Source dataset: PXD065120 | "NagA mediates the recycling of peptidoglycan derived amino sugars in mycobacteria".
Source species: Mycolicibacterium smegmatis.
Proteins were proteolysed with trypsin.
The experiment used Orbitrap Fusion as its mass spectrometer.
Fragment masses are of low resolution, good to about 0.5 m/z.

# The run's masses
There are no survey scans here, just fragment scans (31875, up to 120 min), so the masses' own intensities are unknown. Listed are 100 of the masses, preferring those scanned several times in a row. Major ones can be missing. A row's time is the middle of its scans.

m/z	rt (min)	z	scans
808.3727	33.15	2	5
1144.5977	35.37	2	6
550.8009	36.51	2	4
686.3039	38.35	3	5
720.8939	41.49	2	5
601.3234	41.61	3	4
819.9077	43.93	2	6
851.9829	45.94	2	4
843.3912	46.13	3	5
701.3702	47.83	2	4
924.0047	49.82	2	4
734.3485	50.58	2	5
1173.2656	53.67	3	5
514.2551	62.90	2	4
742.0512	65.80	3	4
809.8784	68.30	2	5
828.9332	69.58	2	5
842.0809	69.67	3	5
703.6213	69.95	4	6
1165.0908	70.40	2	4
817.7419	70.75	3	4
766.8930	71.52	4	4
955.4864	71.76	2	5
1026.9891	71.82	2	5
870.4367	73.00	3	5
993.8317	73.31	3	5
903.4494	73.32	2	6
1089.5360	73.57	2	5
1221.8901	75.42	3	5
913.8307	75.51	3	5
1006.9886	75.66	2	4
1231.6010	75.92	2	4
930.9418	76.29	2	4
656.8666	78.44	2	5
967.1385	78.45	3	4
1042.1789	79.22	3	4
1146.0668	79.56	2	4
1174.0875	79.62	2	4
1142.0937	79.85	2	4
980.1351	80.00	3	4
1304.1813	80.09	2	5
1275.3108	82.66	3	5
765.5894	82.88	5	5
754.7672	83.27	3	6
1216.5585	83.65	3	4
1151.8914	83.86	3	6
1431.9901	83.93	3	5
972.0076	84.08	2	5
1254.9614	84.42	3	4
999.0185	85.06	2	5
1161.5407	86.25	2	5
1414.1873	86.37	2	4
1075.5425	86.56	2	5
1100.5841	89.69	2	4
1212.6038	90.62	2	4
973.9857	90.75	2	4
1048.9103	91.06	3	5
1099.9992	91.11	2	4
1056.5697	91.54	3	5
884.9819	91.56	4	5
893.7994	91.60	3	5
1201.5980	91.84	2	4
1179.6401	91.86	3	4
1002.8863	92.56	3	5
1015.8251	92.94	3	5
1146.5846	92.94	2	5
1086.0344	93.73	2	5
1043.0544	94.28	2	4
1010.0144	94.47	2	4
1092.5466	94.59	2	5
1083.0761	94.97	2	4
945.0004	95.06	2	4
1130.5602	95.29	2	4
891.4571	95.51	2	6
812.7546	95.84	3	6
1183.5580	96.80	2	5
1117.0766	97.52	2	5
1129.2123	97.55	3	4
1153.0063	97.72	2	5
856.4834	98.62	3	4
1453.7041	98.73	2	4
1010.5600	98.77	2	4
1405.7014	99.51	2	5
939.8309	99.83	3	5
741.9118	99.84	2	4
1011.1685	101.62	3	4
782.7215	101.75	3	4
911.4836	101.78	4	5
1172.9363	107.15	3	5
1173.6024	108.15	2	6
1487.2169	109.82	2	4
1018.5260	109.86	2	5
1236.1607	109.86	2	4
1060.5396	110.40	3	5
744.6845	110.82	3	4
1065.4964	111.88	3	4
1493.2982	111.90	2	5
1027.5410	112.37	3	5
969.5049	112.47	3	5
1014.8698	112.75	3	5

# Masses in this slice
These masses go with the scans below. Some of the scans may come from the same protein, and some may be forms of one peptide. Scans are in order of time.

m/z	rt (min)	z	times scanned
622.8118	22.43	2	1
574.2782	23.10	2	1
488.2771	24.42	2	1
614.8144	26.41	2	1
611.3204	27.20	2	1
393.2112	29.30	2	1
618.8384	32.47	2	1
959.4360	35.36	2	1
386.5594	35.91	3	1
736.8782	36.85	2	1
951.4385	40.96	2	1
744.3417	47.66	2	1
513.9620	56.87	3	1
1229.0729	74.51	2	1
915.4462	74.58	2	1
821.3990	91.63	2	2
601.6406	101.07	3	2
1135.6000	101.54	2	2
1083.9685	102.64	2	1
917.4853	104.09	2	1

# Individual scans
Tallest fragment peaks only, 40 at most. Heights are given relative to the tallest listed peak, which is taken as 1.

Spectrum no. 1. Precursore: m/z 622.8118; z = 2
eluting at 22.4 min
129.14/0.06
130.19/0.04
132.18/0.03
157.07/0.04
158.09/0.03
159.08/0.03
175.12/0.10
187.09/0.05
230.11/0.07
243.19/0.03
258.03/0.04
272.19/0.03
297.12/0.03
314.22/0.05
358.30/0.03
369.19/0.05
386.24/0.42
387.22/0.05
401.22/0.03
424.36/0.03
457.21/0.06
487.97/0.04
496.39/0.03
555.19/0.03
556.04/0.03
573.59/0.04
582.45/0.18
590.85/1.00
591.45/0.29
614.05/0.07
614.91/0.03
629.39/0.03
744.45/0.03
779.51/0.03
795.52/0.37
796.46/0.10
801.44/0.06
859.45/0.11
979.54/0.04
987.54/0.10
Assigned peaks: 175.12 y(1)+ +R; 859.45 y(7)+; 487.97 y(8)++ +D; 386.24 b(3)+ +RND; 157.07 y(1)-H2O+; 272.19 y(2)-NH3+; 744.45 y(6)-H2O+; 369.19 b(3)-NH3+; 129.14 a(1)+; 243.19 a(2)+; 358.30 a(3)+; 387.22 b(3)+ isotope
Rank 1: RNDPM[+15.9949]VNINR
ID confidence: 90%

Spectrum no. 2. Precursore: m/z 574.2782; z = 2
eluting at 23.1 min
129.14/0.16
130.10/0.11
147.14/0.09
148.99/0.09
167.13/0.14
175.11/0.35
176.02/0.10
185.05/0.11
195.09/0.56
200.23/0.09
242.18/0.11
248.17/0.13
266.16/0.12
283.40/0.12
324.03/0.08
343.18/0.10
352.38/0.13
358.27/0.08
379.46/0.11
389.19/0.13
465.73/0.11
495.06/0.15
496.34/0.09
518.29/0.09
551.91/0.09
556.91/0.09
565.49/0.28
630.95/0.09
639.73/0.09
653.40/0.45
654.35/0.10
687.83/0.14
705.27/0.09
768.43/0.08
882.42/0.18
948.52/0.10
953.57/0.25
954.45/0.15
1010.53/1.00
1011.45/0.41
Assigned peaks: 175.11 y(1)+ +R; 389.19 y(3)+ +TL; 653.40 y(5)+ +TY; 768.43 y(6)+ +D; 882.42 y(7)+ +N; 953.57 y(8)+ +A; 1010.53 y(9)+ +G; 195.09 b(2)+ +HG; 266.16 b(3)+ +A; 495.06 b(5)+ +ND; 167.13 a(2)+; 248.17 b(3)-H2O+ or b(5)++; 565.49 precursor-H2O++; 654.35 y(5)+ isotope; 954.45 y(8)+ isotope; 1011.45 y(9)+ isotope
Rank 1: HGANDTYTLR
ID confidence: 99%

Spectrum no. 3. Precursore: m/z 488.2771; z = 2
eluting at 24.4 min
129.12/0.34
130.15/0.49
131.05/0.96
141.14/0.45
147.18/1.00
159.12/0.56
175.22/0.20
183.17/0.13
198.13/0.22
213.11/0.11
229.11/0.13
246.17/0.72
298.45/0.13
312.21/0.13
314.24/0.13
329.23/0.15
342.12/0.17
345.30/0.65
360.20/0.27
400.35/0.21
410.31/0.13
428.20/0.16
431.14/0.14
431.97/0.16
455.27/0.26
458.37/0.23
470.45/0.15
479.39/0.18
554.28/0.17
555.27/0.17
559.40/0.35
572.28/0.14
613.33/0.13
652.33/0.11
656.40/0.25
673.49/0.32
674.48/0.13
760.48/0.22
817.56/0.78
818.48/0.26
Assigned peaks: 147.18 y(1)+ +K; 246.17 y(2)+ +V; 345.30 y(3)+ +V; 458.37 y(4)+ +I; 559.40 y(5)+ +T; 673.49 y(6)+ +N; 760.48 y(7)+ +S; 817.56 y(8)+ +G; 159.12 b(2)+ +GT; 129.12 y(1)-H2O+; 130.15 y(1)-NH3+; 656.40 y(6)-NH3+; 141.14 b(2)-H2O+; 198.13 b(3)-H2O+; 613.33 b(7)-H2O+; 131.05 a(2)+; 479.39 precursor-H2O++; 674.48 y(6)+ isotope; 818.48 y(8)+ isotope
Rank 1: GTGSNTIVVK
ID confidence: 99%

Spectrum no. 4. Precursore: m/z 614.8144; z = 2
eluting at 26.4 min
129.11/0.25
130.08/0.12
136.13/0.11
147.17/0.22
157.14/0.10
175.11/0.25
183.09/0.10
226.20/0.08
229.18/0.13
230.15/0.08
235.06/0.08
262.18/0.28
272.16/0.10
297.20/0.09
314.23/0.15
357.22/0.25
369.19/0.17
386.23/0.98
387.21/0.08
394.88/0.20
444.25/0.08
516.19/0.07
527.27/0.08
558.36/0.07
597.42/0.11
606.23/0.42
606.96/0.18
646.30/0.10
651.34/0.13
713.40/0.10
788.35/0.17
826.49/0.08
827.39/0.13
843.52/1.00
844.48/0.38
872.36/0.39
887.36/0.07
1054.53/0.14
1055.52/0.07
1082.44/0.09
Against scan 1, this peptide measures about 15.99 Da lighter. The peaks in common include that scan's b(3)+ and y(1)+. Shifted by that mass: that scan's y(7)+ to 843.52.
Assigned peaks: 175.11 y(1)+ +R; 516.19 y(4)+ +NIN; 843.52 y(7)+ +PMV; 386.23 b(3)+ +RND; 713.40 b(6)+ +PMV; 357.22 b(6)++; 827.39 b(7)+ +N; 1054.53 b(9)+ +IN; 157.14 y(1)-H2O+; 272.16 y(2)-NH3+; 826.49 y(7)-NH3+; 369.19 b(3)-NH3+; 129.11 a(1)+; 606.23 precursor-H2O++; 387.21 b(3)+ isotope; 844.48 y(7)+ isotope
Rank 1: RNDPMVNINR
ID confidence: 90%

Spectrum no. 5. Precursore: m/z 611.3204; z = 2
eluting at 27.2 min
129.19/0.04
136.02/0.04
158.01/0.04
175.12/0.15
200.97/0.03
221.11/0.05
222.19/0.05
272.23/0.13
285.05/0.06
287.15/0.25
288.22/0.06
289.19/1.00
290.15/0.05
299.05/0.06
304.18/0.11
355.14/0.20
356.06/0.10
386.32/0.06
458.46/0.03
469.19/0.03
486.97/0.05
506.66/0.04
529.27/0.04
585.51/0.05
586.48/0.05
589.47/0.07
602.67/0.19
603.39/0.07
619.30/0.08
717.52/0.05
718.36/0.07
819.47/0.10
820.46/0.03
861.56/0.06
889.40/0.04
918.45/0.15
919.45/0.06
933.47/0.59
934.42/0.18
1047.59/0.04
Assigned peaks: 175.12 y(1)+ +R; 289.19 y(2)+ +N; 619.30 y(5)+ +NTD; 718.36 y(6)+ +V; 819.47 y(7)+ +T; 918.45 y(8)+ +V; 304.18 b(2)+ +FR; 603.39 b(5)+ +VTV; 717.52 b(6)+ +N; 933.47 b(8)+ +TD; 1047.59 b(9)+ +N; 158.01 y(1)-NH3+; 272.23 y(2)-NH3+; 287.15 b(2)-NH3+; 585.51 b(5)-H2O+; 586.48 b(5)-NH3+; 820.46 y(7)+ isotope; 919.45 y(8)+ isotope; 934.42 b(8)+ isotope
Rank 1: FRVTVNTDNR
ID confidence: 99%

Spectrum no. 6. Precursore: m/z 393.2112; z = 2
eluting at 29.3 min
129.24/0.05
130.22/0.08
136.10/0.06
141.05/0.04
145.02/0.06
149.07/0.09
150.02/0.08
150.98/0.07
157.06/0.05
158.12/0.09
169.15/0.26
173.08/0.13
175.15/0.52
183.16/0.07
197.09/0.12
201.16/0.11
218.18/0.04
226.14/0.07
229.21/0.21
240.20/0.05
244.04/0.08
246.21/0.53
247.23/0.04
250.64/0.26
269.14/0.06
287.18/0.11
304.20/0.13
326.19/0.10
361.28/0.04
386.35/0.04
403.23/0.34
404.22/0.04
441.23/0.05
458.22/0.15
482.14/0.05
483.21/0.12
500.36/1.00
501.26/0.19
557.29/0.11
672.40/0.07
Assigned peaks: 175.15 y(1)+ +R; 304.20 y(2)+ +E; 403.23 y(3)+ +V; 500.36 y(4)+ +P; 250.64 y(4)++; 173.08 b(2)+ +DG; 157.06 y(1)-H2O+; 158.12 y(1)-NH3+; 287.18 y(2)-NH3+; 483.21 y(4)-NH3+; 269.14 b(3)-NH3+; 145.02 a(2)+; 404.22 y(3)+ isotope; 501.26 y(4)+ isotope
Rank 1: DGLPVER
ID confidence: 98%

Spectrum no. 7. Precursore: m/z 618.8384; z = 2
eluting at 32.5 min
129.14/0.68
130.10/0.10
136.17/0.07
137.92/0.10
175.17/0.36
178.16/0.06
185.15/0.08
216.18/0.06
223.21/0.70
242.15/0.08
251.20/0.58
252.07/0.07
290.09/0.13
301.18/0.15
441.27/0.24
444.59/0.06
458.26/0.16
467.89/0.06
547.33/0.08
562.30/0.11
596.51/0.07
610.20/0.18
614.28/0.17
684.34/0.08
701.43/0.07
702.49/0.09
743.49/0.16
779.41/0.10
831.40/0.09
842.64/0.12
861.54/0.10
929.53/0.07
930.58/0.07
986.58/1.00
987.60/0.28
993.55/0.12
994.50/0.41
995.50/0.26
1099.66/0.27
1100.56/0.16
Assigned peaks: 175.17 y(1)+ +R; 458.26 y(4)+ +PSV; 614.28 y(6)+ +GV; 743.49 y(7)+ +E; 842.64 y(8)+ +V; 929.53 y(9)+ +S; 986.58 y(10)+ +G; 1099.66 y(11)+ +L; 251.20 b(2)+ +HL; 779.41 b(8)+; 441.27 y(4)-NH3+; 596.51 y(6)-H2O+; 290.09 b(3)-H2O+; 223.21 a(2)+; 610.20 precursor-H2O++; 987.60 y(10)+ isotope; 1100.56 y(11)+ isotope
Rank 1: HLGSVEGVPSVR
ID confidence: 99%

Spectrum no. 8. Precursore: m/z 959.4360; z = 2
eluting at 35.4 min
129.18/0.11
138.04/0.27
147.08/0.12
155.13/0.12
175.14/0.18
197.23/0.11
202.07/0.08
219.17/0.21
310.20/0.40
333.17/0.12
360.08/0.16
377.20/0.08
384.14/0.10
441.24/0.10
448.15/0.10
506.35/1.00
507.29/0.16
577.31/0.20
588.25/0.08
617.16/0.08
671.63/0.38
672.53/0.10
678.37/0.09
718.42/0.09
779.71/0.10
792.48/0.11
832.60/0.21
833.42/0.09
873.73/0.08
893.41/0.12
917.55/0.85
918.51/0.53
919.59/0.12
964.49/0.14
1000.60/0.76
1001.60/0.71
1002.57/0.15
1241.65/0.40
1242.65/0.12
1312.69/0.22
Assigned peaks: 147.08 y(1)+ +K; 310.20 y(2)+ +Y; 506.35 y(4)+ +PV; 577.31 y(5)+ +A; 678.37 y(6)+ +T; 792.48 y(7)+ +N; 893.41 y(8)+ +T; 964.49 y(9)+ +A; 1241.65 y(12)+ +GGY; 1312.69 y(13)+ +A; 219.17 b(2)+ +AM[+15.9949]; 333.17 b(3)+ +N; 448.15 b(4)+ +D; 129.18 y(1)-H2O+; 202.07 b(2)-NH3+; 588.25 b(6)-H2O+; 507.29 y(4)+ isotope; 1242.65 y(12)+ isotope
Rank 1: AM[+15.9949]NDGTAGGYATNTAPVYK
ID confidence: 99%

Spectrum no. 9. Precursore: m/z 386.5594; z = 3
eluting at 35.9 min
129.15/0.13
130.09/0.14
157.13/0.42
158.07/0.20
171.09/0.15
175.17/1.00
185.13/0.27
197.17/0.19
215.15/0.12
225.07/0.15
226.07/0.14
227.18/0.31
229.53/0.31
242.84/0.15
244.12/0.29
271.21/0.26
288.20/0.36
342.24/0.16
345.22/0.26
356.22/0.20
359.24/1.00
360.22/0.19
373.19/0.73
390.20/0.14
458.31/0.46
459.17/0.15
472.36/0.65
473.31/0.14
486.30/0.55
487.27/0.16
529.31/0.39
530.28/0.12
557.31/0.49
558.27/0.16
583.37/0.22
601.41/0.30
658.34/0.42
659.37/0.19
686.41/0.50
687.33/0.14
Assigned peaks: 175.17 y(1)+ +R; 288.20 y(2)+ +I; 359.24 y(3)+ +A; 472.36 y(4)+ +L; 601.41 y(5)+ +E; 244.12 b(2)+ +SR; 373.19 b(3)+ +E; 486.30 b(4)+ +I; 557.31 b(5)+ +A; 686.41 b(6)+ +E; 157.13 y(1)-H2O+; 271.21 y(2)-NH3+; 342.24 y(3)-NH3+; 583.37 y(5)-H2O+; 227.18 b(2)-NH3+; 356.22 b(3)-NH3+; 345.22 a(3)+; 360.22 y(3)+ isotope; 473.31 y(4)+ isotope; 487.27 b(4)+ isotope; 558.27 b(5)+ isotope; 687.33 b(6)+ isotope
Rank 1: SREIAELAIR
ID confidence: 99%

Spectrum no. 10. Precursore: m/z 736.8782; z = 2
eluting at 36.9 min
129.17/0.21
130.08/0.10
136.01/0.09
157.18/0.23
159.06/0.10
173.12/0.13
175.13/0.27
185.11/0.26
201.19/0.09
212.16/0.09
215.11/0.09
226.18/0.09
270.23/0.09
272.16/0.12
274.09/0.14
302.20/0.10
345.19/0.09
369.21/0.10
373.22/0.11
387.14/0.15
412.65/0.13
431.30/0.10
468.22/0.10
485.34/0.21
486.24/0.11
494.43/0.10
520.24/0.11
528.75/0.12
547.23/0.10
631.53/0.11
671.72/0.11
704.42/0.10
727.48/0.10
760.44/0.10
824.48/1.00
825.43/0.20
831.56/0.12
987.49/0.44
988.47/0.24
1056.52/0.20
Assigned peaks: 175.13 y(1)+ +R; 274.09 y(2)+ +V; 485.34 y(4)+ +PN; 727.48 y(6)+ +NQ; 824.48 y(7)+ +P; 412.65 y(7)++; 987.49 y(8)+ +Y; 494.43 y(8)++; 185.11 b(2)+ +LA; 272.16 b(3)+ +S; 387.14 b(4)+ +D; 486.24 b(5)+ +V; 369.21 b(4)-H2O+; 157.18 a(2)+ or y(1)-H2O+; 468.22 b(5)-H2O+ or y(4)-NH3+; 136.01 Imm-Y; 825.43 y(7)+ isotope
Rank 1: LASDVYPNQPNVR
ID confidence: 99%

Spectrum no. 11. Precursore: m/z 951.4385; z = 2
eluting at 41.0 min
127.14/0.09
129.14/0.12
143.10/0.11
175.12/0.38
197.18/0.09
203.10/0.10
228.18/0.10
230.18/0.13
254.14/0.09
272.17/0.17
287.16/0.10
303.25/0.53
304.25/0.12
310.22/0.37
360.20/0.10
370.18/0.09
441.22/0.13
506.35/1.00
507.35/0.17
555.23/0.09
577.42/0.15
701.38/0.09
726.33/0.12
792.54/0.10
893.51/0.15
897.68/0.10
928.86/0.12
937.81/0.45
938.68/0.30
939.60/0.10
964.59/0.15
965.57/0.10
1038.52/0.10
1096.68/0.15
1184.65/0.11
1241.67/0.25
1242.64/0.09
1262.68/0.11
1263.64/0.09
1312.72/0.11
Compared with scan 8, this peptide measures about 16.00 Da lighter. The peaks in common include scan 8's y(2)+, y(4)+, y(5)+, y(7)+, y(8)+, y(9)+, y(12)+ and y(13)+. Shifted by that mass: scan 8's b(2)+ to 203.10.
Assigned peaks: 310.22 y(2)+ +YK; 506.35 y(4)+ +PV; 577.42 y(5)+ +A; 792.54 y(7)+ +NT; 893.51 y(8)+ +T; 964.59 y(9)+ +A; 1184.65 y(11)+ +GY; 1241.67 y(12)+ +G; 1312.72 y(13)+ +A; 203.10 b(2)+ +AM; 129.14 y(1)-H2O+; 701.38 b(8)-NH3+; 175.12 a(2)+; 507.35 y(4)+ isotope; 965.57 y(9)+ isotope; 1242.64 y(12)+ isotope
Rank 1: AMNDGTAGGYATNTAPVYK
ID confidence: 99%

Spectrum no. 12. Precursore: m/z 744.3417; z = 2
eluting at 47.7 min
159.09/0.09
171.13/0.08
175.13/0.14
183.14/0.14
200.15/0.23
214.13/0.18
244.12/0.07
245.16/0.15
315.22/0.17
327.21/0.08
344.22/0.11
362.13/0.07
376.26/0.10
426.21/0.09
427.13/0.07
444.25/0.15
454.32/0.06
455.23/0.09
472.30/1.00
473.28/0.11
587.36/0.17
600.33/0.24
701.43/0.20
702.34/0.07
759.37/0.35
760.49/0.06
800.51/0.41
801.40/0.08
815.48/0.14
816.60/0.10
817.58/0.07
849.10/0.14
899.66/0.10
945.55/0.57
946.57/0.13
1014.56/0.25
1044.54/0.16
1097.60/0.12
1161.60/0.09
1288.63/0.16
Assigned peaks: 175.13 y(1)+ +R; 472.30 y(4)+ +PTV; 587.36 y(5)+ +D; 759.37 y(7)+ +GD; 945.55 y(8)+ +W; 1044.54 y(9)+ +V; 1288.63 y(11)+ +DE; 200.15 b(2)+ +AQ; 315.22 b(3)+ +D; 444.25 b(4)+ +E; 454.32 y(4)-H2O+; 455.23 y(4)-NH3+; 183.14 b(2)-NH3+; 426.21 b(4)-H2O+; 159.09 Imm-W; 760.49 y(7)+ isotope; 946.57 y(8)+ isotope
Rank 1: AQDEVWGDDPTVR
ID confidence: 99%

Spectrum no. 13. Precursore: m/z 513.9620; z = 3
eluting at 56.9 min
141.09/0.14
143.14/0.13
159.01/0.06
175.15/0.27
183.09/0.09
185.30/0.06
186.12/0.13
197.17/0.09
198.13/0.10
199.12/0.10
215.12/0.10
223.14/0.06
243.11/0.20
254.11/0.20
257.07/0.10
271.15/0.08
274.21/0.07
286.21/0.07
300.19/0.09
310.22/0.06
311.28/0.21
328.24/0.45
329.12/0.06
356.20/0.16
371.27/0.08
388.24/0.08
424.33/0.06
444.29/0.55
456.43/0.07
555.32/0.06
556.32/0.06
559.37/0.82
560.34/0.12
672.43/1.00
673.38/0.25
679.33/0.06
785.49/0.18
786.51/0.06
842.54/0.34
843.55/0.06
Assigned peaks: none made
Rank 1: none found

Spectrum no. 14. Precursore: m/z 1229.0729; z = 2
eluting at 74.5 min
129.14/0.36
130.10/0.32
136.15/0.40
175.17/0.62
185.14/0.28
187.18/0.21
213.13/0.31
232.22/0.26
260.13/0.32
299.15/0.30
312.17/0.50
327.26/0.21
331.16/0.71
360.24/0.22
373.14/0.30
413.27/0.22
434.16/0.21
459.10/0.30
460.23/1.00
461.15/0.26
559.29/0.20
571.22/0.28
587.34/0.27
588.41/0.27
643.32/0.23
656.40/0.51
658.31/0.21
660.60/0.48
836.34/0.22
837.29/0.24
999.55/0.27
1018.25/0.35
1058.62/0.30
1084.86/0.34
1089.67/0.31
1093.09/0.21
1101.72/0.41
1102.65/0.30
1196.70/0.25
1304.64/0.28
Assigned peaks: 175.17 y(1)+ +R; 460.23 y(4)+ +PTS; 559.29 y(5)+ +V; 1089.67 y(10)+; 1304.64 y(13)+ +GAS; 260.13 b(2)+ +MQ; 331.16 b(3)+ +A; 643.32 y(6)-NH3+; 232.22 a(2)+; 434.16 a(4)+; 461.15 y(4)+ isotope
Rank 1: MQAMVASTDAFGASSNIDTVPTSR
ID confidence: 90%

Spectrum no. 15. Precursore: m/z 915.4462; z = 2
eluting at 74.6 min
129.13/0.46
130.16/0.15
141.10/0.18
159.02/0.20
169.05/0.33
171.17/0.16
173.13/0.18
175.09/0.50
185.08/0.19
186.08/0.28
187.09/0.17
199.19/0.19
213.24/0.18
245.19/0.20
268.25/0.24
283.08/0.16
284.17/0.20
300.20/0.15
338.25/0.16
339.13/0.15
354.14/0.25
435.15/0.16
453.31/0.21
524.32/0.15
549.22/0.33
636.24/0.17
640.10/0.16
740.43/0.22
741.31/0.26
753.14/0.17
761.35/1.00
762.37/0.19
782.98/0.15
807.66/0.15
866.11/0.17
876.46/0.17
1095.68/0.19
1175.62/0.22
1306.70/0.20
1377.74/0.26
Assigned peaks: 175.09 y(1)+ +R; 338.25 y(2)+ +Y; 549.22 y(4)+ +NP; 761.35 y(6)+ +PD; 876.46 y(7)+ +D; 1175.62 y(10)+ +SVI; 1306.70 y(11)+ +M; 1377.74 y(12)+ +A; 186.08 b(2)+ +AN; 283.08 b(3)+ +P; 354.14 b(4)+ +A; 453.31 b(5)+ +V; 524.32 b(6)+ +A; 169.05 b(2)-NH3+; 435.15 y(3)+ or b(5)-H2O+; 762.37 y(6)+ isotope
Rank 1: ANPAVAMSVIDPDNPYR
ID confidence: 99%

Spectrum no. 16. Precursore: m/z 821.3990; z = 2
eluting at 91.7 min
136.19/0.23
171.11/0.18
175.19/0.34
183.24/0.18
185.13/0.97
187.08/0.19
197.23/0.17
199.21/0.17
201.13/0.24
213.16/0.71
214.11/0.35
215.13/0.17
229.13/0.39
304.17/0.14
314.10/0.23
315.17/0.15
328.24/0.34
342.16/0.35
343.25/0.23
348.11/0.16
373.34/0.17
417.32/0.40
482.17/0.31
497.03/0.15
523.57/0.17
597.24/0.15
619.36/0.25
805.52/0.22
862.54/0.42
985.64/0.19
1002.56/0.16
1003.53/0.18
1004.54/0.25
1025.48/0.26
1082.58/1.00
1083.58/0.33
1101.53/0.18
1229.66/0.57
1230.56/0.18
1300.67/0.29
Assigned peaks: 175.19 y(1)+ +R; 304.17 y(2)+ +E; 417.32 y(3)+ +L; 619.36 y(5)+ +SD; 805.52 y(6)+ +W; 862.54 y(7)+ +G; 1025.48 y(8)+ +Y; 1082.58 y(9)+ +G; 1229.66 y(10)+ +F; 1300.67 y(11)+ +A; 213.16 b(2)+ +LV; 342.16 b(3)+ +E; 185.13 a(2)+; 136.19 Imm-Y; 1083.58 y(9)+ isotope; 1230.56 y(10)+ isotope
Rank 1: LVEAFGYGWSDLER
ID confidence: 99%

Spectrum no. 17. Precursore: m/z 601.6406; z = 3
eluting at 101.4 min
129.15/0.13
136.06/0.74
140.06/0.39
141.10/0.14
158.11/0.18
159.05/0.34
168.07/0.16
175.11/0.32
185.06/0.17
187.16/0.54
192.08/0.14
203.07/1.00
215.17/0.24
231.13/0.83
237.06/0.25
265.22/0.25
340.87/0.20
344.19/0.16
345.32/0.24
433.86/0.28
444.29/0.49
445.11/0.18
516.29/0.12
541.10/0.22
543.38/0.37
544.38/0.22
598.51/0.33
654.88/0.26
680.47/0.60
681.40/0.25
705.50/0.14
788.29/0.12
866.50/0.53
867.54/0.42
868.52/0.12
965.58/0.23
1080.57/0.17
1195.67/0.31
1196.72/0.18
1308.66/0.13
Assigned peaks: 175.11 y(1)+ +R; 345.32 y(3)+ +GL; 444.29 y(4)+ +V; 543.38 y(5)+ +V; 680.47 y(6)+ +H; 340.87 y(6)++; 866.50 y(7)+ +W; 433.86 y(7)++; 965.58 y(8)+ +V; 1080.57 y(9)+ +D; 541.10 y(9)++; 1195.67 y(10)+ +D; 598.51 y(10)++; 1308.66 y(11)+ +I; 654.88 y(11)++; 705.50 y(12)++ +T; 231.13 b(2)+ +TE; 158.11 y(1)-NH3+; 203.07 a(2)+; 136.06 Imm-Y; 159.05 Imm-W; 445.11 y(4)+ isotope; 681.40 y(6)+ isotope; 1196.72 y(10)+ isotope
Rank 1: TEYTIDDVWHVVGLR
ID confidence: 99%

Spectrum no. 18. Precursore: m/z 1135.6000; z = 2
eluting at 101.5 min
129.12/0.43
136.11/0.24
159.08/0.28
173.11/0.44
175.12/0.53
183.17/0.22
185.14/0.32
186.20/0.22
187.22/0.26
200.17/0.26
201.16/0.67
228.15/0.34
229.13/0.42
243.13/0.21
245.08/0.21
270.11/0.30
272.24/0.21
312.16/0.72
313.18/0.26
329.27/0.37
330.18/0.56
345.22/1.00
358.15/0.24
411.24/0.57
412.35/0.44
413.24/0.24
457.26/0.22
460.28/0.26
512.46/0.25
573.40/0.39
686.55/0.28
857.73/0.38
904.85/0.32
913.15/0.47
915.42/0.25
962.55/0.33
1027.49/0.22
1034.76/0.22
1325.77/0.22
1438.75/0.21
Assigned peaks: 175.12 y(1)+ +R; 345.22 y(3)+ +GL; 460.28 y(4)+ +D; 573.40 y(5)+ +L; 686.55 y(6)+ +L; 962.55 y(8)+ +LY; 1438.75 y(14)+; 857.73 y(16)++ +FQ; 229.13 b(2)+ +DI; 330.18 b(3)+ +T; 270.11 y(2)-H2O+; 312.16 b(3)-H2O+; 411.24 b(4)-H2O+; 201.16 a(2)+; 136.11 Imm-Y
Rank 1: DITVQFQGGGPHALYLLDGLR
ID confidence: 99%

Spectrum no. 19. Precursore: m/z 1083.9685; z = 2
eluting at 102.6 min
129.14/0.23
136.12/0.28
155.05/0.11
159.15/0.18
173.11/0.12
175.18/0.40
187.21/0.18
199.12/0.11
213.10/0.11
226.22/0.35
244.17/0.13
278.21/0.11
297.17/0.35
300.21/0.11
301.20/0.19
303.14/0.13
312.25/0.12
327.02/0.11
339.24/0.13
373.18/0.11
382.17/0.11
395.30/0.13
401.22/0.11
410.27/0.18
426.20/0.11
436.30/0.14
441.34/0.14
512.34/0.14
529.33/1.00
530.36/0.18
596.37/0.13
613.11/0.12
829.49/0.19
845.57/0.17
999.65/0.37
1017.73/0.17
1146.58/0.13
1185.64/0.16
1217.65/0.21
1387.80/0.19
Assigned peaks: 175.18 y(1)+ +R; 529.33 y(4)+ +PAW; 829.49 y(7)+ +AND; 999.65 y(9)+ +GL; 1185.64 y(10)+ +W; 187.21 b(2)+ +DA; 244.17 b(3)+ +G; 301.20 b(4)+ +G; 512.34 y(4)-NH3+; 1017.73 y(19)-H2O++; 226.22 b(3)-H2O+; 436.30 a(5)+; 136.12 Imm-Y; 530.36 y(4)+ isotope
Rank 1: DAGGYNSADMWGLANDPAWR
ID confidence: 90%

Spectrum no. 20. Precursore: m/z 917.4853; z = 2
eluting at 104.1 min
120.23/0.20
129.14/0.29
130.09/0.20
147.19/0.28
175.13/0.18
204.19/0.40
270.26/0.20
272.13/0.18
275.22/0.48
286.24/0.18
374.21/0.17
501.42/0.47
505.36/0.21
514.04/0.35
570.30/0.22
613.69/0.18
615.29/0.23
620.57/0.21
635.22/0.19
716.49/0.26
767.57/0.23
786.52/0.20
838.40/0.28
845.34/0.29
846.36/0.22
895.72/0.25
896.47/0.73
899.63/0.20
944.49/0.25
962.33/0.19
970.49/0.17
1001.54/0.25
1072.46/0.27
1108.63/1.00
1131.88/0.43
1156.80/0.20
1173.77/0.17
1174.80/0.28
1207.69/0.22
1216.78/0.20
Assigned peaks: 147.19 y(1)+ +K; 570.30 y(4)+ +FYL; 896.47 y(8)+; 1108.63 y(10)+ +PD; 1207.69 y(11)+ +V; 270.26 b(3)+ +GLV; 129.14 y(1)-H2O+; 120.23 Imm-F
Rank 1: GLVEDIVPDPTGAFYLK
ID confidence: 90%

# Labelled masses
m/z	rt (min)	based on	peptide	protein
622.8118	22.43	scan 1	RNDPM[+15.9949]VNINR	Acyl-CoA:diacylglycerol acyltransferase (I7FNG4)
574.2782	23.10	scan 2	HGANDTYTLR	aftA
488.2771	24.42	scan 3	GTGSNTIVVK	Flavin-dependent monooxygenase, oxygenase subunit HsaA (I7FLY1)
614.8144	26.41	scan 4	RNDPMVNINR	Acyl-CoA:diacylglycerol acyltransferase (I7FNG4)
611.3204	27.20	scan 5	FRVTVNTDNR	add
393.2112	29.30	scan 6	DGLPVER	Acyl-CoA:diacylglycerol acyltransferase (I7FNG4)
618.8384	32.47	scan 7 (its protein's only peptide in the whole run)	HLGSVEGVPSVR	Nonspecific lipid-transfer protein (I7G3Q3) (rests on one peptide)
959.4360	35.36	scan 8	AM[+15.9949]NDGTAGGYATNTAPVYK	Flavin-dependent monooxygenase, oxygenase subunit HsaA (I7FLY1)
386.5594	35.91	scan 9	SREIAELAIR	add
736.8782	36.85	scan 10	LASDVYPNQPNVR	aftA
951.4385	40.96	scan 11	AMNDGTAGGYATNTAPVYK	Flavin-dependent monooxygenase, oxygenase subunit HsaA (I7FLY1)
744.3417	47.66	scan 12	AQDEVWGDDPTVR	Flavin-dependent monooxygenase, oxygenase subunit HsaA (I7FLY1)
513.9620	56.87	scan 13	unknown	-
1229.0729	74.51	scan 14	MQAMVASTDAFGASSNIDTVPTSR	EthD domain-containing protein (I7FEQ8)
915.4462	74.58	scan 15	ANPAVAMSVIDPDNPYR	Pyridoxamine 5'-phosphate oxidase-related FMN-binding protein (I7FM16)
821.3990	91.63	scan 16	LVEAFGYGWSDLER	add
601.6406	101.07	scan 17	TEYTIDDVWHVVGLR	Flavin-dependent monooxygenase, oxygenase subunit HsaA (I7FLY1)
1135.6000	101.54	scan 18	DITVQFQGGGPHALYLLDGLR	Acyl-CoA:diacylglycerol acyltransferase (I7FNG4)
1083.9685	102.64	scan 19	DAGGYNSADMWGLANDPAWR	Acyl-CoA:diacylglycerol acyltransferase (I7FNG4)
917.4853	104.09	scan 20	GLVEDIVPDPTGAFYLK	Pyridoxamine 5'-phosphate oxidase-related FMN-binding protein (I7FM16)

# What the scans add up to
- Scans 1, 4, 6, 18 and 19: 4 peptides of Acyl-CoA:diacylglycerol acyltransferase (MSMEI_6404, I7FNG4). These scans cover residues 41-47, 58-78 and 205-234 of its 400 residues.
- Scans 2 and 10: 2 peptides of Galactan 5-O-arabinofuranosyltransferase (aftA, A0R611). These scans cover residues 562-584 of its 624 residues.
- Scans 3, 8, 11, 12 and 17: 4 peptides of Flavin-dependent monooxygenase, oxygenase subunit HsaA (MSMEI_5877, I7FLY1). These scans cover residues 103-115, 176-200 and 214-232 of its 396 residues.
- Scans 5, 9 and 16: 3 peptides of Adenosine deaminase (add, A0QT14). These scans cover residues 163-172, 297-306 and 320-333 of its 366 residues.
- Scans 15 and 20: 2 peptides of Pyridoxamine 5'-phosphate oxidase-related FMN-binding protein (MSMEI_3300, I7FM16). These scans cover residues 59-75 and 81-97 of its 129 residues.